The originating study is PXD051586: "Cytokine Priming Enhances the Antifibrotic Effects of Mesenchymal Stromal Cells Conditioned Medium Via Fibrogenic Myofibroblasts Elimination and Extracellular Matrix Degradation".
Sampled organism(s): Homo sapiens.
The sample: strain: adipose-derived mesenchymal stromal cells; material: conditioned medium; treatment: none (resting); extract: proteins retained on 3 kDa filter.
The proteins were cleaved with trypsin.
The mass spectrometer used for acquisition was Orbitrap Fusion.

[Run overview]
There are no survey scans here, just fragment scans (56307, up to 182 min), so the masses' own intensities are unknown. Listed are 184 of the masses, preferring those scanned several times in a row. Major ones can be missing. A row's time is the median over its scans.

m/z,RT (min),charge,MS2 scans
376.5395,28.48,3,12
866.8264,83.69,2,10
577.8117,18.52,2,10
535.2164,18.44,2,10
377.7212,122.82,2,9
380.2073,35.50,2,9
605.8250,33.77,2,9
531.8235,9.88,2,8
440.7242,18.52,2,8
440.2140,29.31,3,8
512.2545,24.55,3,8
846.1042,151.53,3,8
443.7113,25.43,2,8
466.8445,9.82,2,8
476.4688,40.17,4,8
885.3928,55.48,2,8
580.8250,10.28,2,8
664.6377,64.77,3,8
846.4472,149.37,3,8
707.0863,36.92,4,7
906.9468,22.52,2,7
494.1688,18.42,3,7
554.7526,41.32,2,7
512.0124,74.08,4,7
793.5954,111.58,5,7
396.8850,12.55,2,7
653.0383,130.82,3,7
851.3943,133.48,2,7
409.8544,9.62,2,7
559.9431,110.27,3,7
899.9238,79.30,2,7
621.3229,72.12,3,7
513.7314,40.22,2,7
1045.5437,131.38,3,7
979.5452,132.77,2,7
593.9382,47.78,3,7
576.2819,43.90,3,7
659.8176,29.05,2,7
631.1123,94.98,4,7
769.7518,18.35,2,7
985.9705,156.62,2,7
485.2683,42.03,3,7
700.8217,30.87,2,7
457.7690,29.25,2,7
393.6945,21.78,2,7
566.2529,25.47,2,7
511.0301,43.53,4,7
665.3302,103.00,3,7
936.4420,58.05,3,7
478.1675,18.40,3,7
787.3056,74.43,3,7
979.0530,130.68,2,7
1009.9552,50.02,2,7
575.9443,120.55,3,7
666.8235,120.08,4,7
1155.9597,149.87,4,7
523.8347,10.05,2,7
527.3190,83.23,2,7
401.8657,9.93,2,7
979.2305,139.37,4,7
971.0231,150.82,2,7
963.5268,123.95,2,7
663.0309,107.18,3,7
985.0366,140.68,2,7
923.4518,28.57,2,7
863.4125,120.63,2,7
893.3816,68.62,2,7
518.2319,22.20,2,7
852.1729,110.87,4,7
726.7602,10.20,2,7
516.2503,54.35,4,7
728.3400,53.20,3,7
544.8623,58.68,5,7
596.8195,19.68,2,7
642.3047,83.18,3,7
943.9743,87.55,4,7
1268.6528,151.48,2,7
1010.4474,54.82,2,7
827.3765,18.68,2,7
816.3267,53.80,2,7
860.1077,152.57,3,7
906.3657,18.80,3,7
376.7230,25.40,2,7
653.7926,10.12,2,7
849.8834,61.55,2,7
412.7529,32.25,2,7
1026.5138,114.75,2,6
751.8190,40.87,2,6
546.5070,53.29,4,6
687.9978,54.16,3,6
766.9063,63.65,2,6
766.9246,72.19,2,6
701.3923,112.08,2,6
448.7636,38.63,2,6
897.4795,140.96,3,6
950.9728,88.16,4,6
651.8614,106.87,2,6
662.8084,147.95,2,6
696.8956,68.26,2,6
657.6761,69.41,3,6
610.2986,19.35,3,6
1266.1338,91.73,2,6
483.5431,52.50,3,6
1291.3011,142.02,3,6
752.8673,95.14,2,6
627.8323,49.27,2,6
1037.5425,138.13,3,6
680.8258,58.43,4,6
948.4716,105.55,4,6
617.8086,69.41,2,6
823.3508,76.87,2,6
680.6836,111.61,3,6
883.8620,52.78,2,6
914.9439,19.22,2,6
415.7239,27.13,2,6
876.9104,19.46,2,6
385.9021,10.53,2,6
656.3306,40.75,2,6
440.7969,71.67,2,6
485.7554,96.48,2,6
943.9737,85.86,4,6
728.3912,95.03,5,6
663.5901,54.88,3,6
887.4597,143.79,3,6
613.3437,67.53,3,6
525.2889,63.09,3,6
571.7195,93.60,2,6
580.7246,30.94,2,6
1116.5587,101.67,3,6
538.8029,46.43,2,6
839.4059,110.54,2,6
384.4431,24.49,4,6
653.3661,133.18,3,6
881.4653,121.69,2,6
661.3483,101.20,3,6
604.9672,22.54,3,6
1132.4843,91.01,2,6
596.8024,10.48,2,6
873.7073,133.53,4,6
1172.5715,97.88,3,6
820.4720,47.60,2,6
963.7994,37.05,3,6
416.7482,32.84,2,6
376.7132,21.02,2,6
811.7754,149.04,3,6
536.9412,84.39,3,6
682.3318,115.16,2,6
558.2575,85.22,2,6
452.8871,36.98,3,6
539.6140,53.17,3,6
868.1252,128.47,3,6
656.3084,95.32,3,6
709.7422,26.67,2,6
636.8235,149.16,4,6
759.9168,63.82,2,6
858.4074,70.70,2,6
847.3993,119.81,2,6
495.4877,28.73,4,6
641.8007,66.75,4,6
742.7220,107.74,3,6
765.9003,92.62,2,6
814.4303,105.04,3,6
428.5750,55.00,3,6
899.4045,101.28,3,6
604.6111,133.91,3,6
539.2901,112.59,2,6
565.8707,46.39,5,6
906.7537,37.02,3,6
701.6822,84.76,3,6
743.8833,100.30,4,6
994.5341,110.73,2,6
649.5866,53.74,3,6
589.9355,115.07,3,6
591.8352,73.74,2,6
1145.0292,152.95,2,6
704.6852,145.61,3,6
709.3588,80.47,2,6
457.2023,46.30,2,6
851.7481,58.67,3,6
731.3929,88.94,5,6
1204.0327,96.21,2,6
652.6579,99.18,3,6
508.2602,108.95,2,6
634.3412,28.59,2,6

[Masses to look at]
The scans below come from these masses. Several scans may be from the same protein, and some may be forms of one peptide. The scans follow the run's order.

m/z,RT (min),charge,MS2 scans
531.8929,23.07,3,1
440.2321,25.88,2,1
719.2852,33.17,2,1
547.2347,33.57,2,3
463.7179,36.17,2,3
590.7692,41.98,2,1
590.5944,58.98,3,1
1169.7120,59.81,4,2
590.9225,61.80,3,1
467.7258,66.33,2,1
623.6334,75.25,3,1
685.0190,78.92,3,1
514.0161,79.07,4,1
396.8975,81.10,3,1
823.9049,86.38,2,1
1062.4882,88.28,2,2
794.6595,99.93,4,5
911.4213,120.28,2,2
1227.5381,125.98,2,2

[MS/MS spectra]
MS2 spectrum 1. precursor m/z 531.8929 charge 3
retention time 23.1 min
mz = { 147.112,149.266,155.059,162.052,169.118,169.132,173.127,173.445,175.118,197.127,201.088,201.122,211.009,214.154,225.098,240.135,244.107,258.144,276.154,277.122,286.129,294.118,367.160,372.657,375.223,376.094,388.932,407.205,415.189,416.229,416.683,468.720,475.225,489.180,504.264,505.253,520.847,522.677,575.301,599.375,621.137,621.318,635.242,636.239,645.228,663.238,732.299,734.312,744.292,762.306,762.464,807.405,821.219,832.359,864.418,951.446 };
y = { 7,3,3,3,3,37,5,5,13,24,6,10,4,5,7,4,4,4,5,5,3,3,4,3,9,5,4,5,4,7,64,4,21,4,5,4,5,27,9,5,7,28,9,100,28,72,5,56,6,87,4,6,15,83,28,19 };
ID: REEC(cm)SVPVC(cm)GQDR (confidence 0.99)
Source protein: Prothrombin (F2, P00735, Bos taurus), a common contaminant
Assignments: internal VP-CO 169.132, y1 175.118, internal VP 197.127, b3 415.189, y7(2+) 416.683, y4 475.225, a5 635.242, y5 636.239, b5-H2O 645.228, b5 663.238, a6 734.312, b6-H2O 744.292, b6 762.306, y7 832.359

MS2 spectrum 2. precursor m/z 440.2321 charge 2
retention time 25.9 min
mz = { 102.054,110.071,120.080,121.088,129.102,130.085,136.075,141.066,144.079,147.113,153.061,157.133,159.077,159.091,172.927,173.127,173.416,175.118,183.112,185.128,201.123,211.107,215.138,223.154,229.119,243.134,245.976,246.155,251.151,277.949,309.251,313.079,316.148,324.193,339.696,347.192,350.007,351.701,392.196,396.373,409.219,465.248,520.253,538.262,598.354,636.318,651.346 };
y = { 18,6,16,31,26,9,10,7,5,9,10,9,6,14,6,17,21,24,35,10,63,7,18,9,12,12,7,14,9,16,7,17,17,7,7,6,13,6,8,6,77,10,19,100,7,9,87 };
ID: EVIEYAR (confidence 0.85) / something unlisted (confidence 0.15)
Source protein: Beta-hexosaminidase subunit alpha (HEXA, P06865)
Assignments: a1 102.054, imm(Y) 136.075, y1 175.118, a2 201.123, b2-H2O 211.107, internal IE-CO 215.138, b2 229.119, internal IE 243.134, y2 246.155, b3-H2O 324.193, y3-NH3 392.196, y3 409.219, y4-H2O 520.253, y4 538.262, y5 651.346

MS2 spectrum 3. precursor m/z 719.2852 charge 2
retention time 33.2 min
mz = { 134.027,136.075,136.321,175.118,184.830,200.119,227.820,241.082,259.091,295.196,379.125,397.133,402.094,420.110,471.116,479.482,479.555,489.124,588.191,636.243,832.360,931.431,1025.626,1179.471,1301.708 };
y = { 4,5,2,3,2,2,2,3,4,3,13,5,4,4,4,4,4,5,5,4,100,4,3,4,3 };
Against scan 1, this peptide measures about 156.10 Da lighter. Shared peaks include scan 1's y1, y5 and y7. Shifted by that mass: scan 1's b3 to 259.091 (b2 here).
ID: EEC(cm)SVPVC(cm)GQDR (confidence 0.99)
Source protein: Prothrombin (F2, P00735, Bos taurus), a common contaminant
Assignments: y1 175.118, b2-H2O 241.082, b2 259.091, b3-H2O 402.094, b3 420.110, b4-H2O 489.124, b5-H2O 588.191, y5 636.243, y7 832.360, y8 931.431, y10 1179.471

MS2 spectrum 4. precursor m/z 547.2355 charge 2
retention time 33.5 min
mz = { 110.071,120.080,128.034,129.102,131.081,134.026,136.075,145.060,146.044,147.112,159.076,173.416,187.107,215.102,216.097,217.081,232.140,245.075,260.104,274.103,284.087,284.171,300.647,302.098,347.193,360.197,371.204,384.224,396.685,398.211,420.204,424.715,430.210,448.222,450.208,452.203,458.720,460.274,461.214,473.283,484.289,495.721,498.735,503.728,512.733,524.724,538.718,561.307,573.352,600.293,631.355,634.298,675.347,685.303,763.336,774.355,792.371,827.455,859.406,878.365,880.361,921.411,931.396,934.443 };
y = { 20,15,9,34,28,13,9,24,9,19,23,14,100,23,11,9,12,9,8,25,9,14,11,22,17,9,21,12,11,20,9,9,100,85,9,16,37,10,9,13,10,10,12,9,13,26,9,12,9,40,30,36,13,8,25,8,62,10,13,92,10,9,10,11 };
ID: DVDEC(cm)LQGR via the M+1 peak (confidence 0.99)
Source protein: Growth arrest-specific protein 6 (GAS6, Q14393)
Assignments: a2 187.107, b2 215.102, y2 232.140, y3 360.197, y4 473.283, y5 634.298, y6 763.336, y7 878.365

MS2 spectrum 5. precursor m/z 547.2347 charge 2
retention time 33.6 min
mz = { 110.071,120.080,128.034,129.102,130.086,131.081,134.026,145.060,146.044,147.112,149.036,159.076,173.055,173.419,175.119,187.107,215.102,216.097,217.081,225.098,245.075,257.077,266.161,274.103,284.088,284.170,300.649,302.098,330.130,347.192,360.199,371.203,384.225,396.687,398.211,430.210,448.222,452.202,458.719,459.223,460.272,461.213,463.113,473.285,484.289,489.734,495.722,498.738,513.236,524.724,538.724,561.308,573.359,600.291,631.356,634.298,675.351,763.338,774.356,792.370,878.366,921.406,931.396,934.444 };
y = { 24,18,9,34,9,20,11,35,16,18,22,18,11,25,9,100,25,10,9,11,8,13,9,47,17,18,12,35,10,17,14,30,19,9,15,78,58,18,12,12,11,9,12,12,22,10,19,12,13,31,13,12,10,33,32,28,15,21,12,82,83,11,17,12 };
ID: DVDEC(cm)LQGR via the M+1 peak (confidence 0.99)
Source protein: Growth arrest-specific protein 6 (GAS6, Q14393)
Assignments: y1 175.119, a2 187.107, b2 215.102, b3 330.130, y3 360.199, y4 473.285, y5 634.298, y6 763.338, y7 878.366

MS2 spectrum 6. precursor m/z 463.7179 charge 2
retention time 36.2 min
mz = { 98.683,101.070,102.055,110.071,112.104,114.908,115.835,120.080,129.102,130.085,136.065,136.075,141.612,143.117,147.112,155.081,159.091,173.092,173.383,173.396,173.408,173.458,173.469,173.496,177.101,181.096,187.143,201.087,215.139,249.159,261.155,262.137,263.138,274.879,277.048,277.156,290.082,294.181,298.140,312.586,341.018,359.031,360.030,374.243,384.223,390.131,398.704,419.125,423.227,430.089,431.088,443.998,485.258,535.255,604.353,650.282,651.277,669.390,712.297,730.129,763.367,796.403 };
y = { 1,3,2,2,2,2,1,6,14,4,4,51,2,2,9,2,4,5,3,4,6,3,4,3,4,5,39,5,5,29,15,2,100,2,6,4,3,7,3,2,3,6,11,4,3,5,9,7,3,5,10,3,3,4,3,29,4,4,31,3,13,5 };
ID: YLDC(cm)INK (confidence 0.99)
Source protein: Growth arrest-specific protein 6 (GAS6, Q14393)
Assignments: y1-H2O 129.102, y1-NH3 130.085, imm(Y) 136.075, y1 147.112, a2 249.159, y2 261.155, b2 277.156, y3 374.243, internal LDC(cm) 390.131, y4 535.255, y5 650.282, y6 763.367

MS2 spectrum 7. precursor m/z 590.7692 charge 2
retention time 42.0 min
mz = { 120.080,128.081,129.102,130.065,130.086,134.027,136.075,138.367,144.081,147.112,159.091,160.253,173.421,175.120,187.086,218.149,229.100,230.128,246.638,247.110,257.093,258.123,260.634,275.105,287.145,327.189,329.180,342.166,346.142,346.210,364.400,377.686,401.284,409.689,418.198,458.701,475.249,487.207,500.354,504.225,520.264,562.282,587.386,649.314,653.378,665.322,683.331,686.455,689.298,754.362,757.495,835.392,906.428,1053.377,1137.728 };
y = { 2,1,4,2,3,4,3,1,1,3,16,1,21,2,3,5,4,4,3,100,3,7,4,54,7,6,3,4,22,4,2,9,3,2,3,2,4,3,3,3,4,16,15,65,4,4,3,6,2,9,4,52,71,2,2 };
ID: C(cm)LAWSSEQAK (confidence 0.99)
Source protein: Prothrombin (F2, P00735, Bos taurus), a common contaminant
Assignments: y1-H2O 129.102, y1-NH3 130.086, a1 134.027, y1 147.112, imm(W) 159.091, y2 218.149, internal AW-CO 230.128, a2 247.110, b2-H2O 257.093, internal AW 258.123, b2 275.105, y3-NH3 329.180, b3 346.142, y3 346.210, y7-NH3(2+) 409.689, y7(2+) 418.198, y4 475.249, y5 562.282, y6 649.314, y7 835.392, y8 906.428

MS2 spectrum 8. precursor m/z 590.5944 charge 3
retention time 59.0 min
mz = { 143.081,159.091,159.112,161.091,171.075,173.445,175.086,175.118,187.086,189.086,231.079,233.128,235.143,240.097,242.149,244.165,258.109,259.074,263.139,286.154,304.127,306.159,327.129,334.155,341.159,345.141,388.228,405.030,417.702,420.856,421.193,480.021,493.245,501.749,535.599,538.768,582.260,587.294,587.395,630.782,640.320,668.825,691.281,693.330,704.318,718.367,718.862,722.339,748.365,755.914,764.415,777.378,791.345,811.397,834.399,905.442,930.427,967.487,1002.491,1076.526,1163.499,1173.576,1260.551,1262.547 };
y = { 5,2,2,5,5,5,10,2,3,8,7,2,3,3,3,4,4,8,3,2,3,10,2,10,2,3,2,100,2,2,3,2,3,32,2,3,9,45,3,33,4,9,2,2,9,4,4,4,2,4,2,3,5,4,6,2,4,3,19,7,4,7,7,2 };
ID: STSSFPC(cm)PAGHFNGFR (confidence 0.99)
Source protein: Galectin-3-binding protein (LGALS3BP, Q08380)
Assignments: a2 161.091, b2-H2O 171.075, y1 175.118, b2 189.086, b3-H2O 258.109, b4-H2O 345.141, y7(2+) 417.702, y4 493.245, y9(2+) 501.749, y10(2+) 582.260, y11(2+) 630.782, y5 640.320, y12(2+) 704.318, y6 777.378, y14(2+) 791.345, y7 834.399, y8 905.442, y9 1002.491, y10 1163.499, y11 1260.551

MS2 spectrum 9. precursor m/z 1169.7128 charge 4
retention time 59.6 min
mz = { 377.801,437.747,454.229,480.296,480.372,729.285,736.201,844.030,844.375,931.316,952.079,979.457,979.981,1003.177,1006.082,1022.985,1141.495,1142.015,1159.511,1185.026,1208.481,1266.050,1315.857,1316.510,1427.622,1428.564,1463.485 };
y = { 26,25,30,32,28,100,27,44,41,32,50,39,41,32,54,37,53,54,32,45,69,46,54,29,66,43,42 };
ID: no peptide assigned

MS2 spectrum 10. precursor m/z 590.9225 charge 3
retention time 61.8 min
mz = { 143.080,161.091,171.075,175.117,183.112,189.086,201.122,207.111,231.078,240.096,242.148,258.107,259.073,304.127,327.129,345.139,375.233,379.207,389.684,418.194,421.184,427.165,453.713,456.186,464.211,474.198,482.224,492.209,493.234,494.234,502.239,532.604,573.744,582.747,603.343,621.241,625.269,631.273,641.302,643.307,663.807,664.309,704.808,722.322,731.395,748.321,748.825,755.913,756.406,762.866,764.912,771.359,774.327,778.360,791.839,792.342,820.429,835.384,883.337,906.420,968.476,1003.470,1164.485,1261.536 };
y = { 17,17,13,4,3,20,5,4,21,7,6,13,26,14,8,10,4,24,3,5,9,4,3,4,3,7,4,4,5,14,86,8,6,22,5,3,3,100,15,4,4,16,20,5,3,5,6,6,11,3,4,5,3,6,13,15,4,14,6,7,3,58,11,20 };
Relative to scan 8, this peptide measures about 0.98 Da heavier. Shared peaks include that scan's b2 and y1. Moved by the same mass, divided by the ion's charge: scan 8's y4 to 494.234, y5 to 641.302, y6 to 778.360, y7 to 835.384, y7(2+) to 418.194.
ID: STSSFPC(cm)PAGHFN(deam)GFR (confidence 0.99)
Source protein: Galectin-3-binding protein (LGALS3BP, Q08380)
Assignments: a2 161.091, b2-H2O 171.075, y1 175.117, b2 189.086, internal PC(cm)-CO 231.078, b3-H2O 258.107, internal PC(cm) 259.073, b4-H2O 345.139, y3 379.207, y6(2+) 389.684, y7(2+) 418.194, internal PC(cm)PA 427.165, y8(2+) 453.713, b5-H2O 492.209, y4 494.234, y9(2+) 502.239, y10(2+) 582.747, internal PC(cm)PAGH 621.241, internal PAGHFN(deam) 625.269, y11(2+) 631.273, y5 641.302, y12(2+) 704.808, y13(2+) 748.321, y13(2+)+i 748.825, y6 778.360, y14(2+) 791.839, y14(2+)+i 792.342, y7 835.384, y8 906.420, y9 1003.470, y10 1164.485, y11 1261.536

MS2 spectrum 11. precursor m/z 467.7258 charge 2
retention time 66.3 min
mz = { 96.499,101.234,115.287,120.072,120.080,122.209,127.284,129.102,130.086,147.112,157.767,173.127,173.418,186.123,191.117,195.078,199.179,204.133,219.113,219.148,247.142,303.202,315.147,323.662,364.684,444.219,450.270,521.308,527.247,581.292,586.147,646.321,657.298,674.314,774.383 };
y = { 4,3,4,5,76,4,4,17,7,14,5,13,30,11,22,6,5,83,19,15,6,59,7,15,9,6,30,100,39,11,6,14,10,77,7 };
ID: not identified

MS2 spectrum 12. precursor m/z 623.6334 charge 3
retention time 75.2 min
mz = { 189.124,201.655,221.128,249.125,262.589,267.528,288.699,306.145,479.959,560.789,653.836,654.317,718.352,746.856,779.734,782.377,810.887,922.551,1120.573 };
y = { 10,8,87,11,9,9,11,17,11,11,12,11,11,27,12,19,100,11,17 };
ID: TFGAGEADC(cm)GLRPLFEK (confidence 0.90)
Source protein: Prothrombin (F2, P00735, Bos taurus), a common contaminant
Assignments: a2 221.128, b2 249.125, b3 306.145, y9(2+) 560.789, y11(2+) 653.836, y12(2+) 718.352, y13(2+) 746.856, y14(2+) 782.377, y15(2+) 810.887, y9 1120.573

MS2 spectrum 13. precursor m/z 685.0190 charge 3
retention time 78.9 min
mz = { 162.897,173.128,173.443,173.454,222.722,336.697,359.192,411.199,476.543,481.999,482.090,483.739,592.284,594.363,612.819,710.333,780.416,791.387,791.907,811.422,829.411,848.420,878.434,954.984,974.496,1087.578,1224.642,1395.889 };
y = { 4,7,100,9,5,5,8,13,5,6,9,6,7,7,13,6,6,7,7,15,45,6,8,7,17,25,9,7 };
ID: RPIELSDYIHPVC(cm)LPDK (confidence 0.90)
Source protein: Prothrombin (F2, P00735, Bos taurus), a common contaminant
Assignments: y3 359.192, y8(2+) 483.739, b10(2+) 612.819, b13(2+) 791.387, b7 811.422, y7 829.411, b8 974.496, b9 1087.578, b10 1224.642

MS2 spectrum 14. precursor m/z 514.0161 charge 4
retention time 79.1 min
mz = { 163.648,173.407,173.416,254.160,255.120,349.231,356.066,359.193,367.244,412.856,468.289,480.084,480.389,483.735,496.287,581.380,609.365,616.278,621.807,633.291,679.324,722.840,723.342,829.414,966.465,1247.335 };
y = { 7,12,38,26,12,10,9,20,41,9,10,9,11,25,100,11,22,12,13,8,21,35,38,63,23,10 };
The same neutral mass as scan 13, at another charge and at about the same time. Shared peaks include scan 13's y3, y7 and y8(2+).
ID: RPIELSDYIHPVC(cm)LPDK (confidence 0.99)
Source protein: Prothrombin (F2, P00735, Bos taurus), a common contaminant
Assignments: b2 254.160, b3-H2O 349.231, y3 359.193, b3 367.244, a4 468.289, y8(2+) 483.735, b4 496.287, b5 609.365, y10(2+) 621.807, y5 633.291, y11(2+) 679.324, y12(2+) 722.840, y12(2+)+i 723.342, y7 829.414, y8 966.465

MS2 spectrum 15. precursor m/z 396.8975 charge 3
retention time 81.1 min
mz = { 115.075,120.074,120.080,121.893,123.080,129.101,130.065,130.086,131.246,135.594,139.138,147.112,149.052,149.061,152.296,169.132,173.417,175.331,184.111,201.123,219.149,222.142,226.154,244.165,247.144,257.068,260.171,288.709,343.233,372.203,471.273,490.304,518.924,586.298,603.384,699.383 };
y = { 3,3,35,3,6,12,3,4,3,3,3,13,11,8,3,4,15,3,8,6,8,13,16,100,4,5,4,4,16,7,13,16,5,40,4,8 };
ID: KGWVDLFVPK (confidence 0.99)
Source protein: Thyroxine-binding globulin (SERPINA7, P05543)
Assignments: imm(F) 120.080, y1-H2O 129.101, y1-NH3 130.086, y1 147.112, internal FV-CO 219.149, y2-H2O 226.154, y2 244.165, internal FV 247.144, y3 343.233, b3 372.203, b4 471.273, y4 490.304, b5 586.298, y5 603.384, b6 699.383

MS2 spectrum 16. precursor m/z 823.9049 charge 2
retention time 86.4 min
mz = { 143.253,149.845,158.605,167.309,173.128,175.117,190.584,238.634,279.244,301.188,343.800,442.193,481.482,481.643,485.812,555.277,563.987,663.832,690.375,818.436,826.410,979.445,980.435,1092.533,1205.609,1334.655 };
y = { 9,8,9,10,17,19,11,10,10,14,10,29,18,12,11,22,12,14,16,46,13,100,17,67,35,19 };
ID: SPQELLC(cm)GASLISDR (confidence 0.99)
Source protein: Prothrombin (F2, P00735, Bos taurus), a common contaminant
Assignments: y1 175.117, b4 442.193, b5 555.277, y6 690.375, y8 818.436, y9 979.445, y10 1092.533, y11 1205.609, y12 1334.655

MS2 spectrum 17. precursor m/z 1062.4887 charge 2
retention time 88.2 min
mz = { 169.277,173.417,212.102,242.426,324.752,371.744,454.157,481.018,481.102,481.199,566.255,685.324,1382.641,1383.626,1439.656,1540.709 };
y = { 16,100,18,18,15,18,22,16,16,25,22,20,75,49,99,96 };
ID: NPDGSITGPWC(cm)YTTSPTLR (confidence 0.60) / something unlisted (confidence 0.40)
Source protein: Prothrombin (F2, P00735, Bos taurus), a common contaminant, if the peptide is right
Assignments: b2 212.102, b5-NH3 454.157, b6-H2O 566.255, y11 1382.641, y12 1439.656, y13 1540.709

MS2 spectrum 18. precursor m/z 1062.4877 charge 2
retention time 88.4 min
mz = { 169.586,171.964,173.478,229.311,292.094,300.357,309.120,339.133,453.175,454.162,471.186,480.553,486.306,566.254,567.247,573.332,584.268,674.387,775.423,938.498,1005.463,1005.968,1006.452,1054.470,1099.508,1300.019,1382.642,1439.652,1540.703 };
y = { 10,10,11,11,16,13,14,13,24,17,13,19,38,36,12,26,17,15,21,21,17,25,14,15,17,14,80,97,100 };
ID: NPDGSITGPWC(cm)YTTSPTLR (confidence 0.99)
Source protein: Prothrombin (F2, P00735, Bos taurus), a common contaminant
Assignments: b3-H2O 309.120, b5-H2O 453.175, b5-NH3 454.162, b5 471.186, y4 486.306, b6-H2O 566.254, b6-NH3 567.247, y5 573.332, b6 584.268, y6 674.387, y7 775.423, y8 938.498, y18(2+) 1005.463, y18(2+)+i 1005.968, y9 1099.508, y11 1382.642, y12 1439.652, y13 1540.703

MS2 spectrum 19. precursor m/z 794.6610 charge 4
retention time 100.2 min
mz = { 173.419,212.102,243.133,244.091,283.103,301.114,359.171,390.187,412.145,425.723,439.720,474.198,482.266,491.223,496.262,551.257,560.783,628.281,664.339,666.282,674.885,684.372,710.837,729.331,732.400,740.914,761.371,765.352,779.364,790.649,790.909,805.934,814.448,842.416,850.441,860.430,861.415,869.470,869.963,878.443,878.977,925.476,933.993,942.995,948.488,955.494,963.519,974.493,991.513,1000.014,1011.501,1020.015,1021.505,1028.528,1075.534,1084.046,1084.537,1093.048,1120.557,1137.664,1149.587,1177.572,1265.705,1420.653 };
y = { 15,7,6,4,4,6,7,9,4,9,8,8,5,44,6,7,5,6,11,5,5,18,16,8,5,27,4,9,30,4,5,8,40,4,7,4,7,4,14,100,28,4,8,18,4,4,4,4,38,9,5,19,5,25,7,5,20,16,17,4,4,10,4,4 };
ID: no peptide assigned

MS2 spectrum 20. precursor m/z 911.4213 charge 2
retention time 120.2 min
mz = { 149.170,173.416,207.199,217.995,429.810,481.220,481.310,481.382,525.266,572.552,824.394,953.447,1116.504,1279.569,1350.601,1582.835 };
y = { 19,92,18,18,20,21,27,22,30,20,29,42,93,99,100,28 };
ID: EAGTLAYYEIC(cm)DFLR (confidence 0.90)
Source protein: Chitinase-3-like protein 1 (CHI3L1, P36222)
Assignments: b6-H2O 525.266, y6 824.394, y7 953.447, y8 1116.504, y9 1279.569, y10 1350.601

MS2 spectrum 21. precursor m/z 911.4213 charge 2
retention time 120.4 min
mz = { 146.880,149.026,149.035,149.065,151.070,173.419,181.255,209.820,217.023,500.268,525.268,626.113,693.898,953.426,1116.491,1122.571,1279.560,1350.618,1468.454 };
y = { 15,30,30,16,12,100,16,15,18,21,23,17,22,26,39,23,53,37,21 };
The same precursor as scan 20 and at about the same time. Recurring here: scan 20's y7, y8, y9 and y10.
ID: EAGTLAYYEIC(cm)DFLR (confidence 0.90)
Source protein: Chitinase-3-like protein 1 (CHI3L1, P36222)
Assignments: b6-H2O 525.268, y7 953.426, y8 1116.491, y9 1279.560, y10 1350.618

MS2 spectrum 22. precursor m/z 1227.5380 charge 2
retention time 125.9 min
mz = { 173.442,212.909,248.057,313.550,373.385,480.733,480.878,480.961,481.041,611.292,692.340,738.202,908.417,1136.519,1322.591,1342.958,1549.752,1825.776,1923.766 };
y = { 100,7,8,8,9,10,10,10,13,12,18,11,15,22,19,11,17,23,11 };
ID: GQWGTVC(cm)DNLWDLTDASVVC(cm)R (confidence 0.90)
Source protein: Galectin-3-binding protein (LGALS3BP, Q08380)
Assignments: b6-H2O 611.292, y6 692.340, y8 908.417, y10 1136.519, y11 1322.591, y13 1549.752, y15 1825.776

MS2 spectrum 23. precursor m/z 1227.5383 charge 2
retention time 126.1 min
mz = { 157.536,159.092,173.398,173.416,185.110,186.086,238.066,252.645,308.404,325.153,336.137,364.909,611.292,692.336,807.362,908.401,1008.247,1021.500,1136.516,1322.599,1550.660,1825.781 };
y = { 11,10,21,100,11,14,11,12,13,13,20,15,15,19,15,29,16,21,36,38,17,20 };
The same precursor as scan 22 and at about the same time. Shared peaks include that scan's y6, y8, y10, y11 and y15.
ID: GQWGTVC(cm)DNLWDLTDASVVC(cm)R (confidence 0.90)
Source protein: Galectin-3-binding protein (LGALS3BP, Q08380)
Assignments: imm(W) 159.092, b2 186.086, y2 336.137, b6-H2O 611.292, y6 692.336, y7 807.362, y8 908.401, y9 1021.500, y10 1136.516, y11 1322.599, y15 1825.781

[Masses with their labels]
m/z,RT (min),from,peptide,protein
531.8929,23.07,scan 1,REEC(cm)SVPVC(cm)GQDR,"F2 of Bos taurus, a contaminant"
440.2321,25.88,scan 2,EVIEYAR,HEXA
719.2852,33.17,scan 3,EEC(cm)SVPVC(cm)GQDR,"F2 of Bos taurus, a contaminant"
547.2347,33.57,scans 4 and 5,DVDEC(cm)LQGR via the M+1 peak,GAS6
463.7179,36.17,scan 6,YLDC(cm)INK,GAS6
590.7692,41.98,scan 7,C(cm)LAWSSEQAK,"F2 of Bos taurus, a contaminant"
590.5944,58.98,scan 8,STSSFPC(cm)PAGHFNGFR,LGALS3BP
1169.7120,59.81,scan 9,unlabelled,-
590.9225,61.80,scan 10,STSSFPC(cm)PAGHFN(deam)GFR,LGALS3BP
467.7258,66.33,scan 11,unlabelled,-
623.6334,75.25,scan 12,TFGAGEADC(cm)GLRPLFEK,"F2 of Bos taurus, a contaminant"
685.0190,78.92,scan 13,RPIELSDYIHPVC(cm)LPDK,"F2 of Bos taurus, a contaminant"
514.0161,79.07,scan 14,RPIELSDYIHPVC(cm)LPDK,"F2 of Bos taurus, a contaminant"
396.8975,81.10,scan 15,KGWVDLFVPK,SERPINA7
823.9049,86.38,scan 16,SPQELLC(cm)GASLISDR,"F2 of Bos taurus, a contaminant"
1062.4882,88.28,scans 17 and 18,NPDGSITGPWC(cm)YTTSPTLR,"F2 of Bos taurus, a contaminant"
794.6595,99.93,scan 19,unlabelled,-
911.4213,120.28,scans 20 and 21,EAGTLAYYEIC(cm)DFLR,CHI3L1
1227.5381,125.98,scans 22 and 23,GQWGTVC(cm)DNLWDLTDASVVC(cm)R,LGALS3BP

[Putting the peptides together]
- Scans 1, 3, 7, 12, 13, 14, 16 and 18: 7 peptides of Prothrombin (F2, P00735, Bos taurus), a common contaminant. These scans cover residues 160-191, 235-244, 331-347, 388-402 and 473-489 of its 625 residues. Scan 17 may belong here too.
- Scans 4, 5 and 6: 2 peptides of Growth arrest-specific protein 6 (GAS6, Q14393). These scans cover residues 92-98 and 238-246 of its 678 residues.
- Scans 8, 10, 22 and 23: 2 peptides of Galectin-3-binding protein (LGALS3BP, Q08380). These scans cover residues 43-63 and 555-570 of its 585 residues.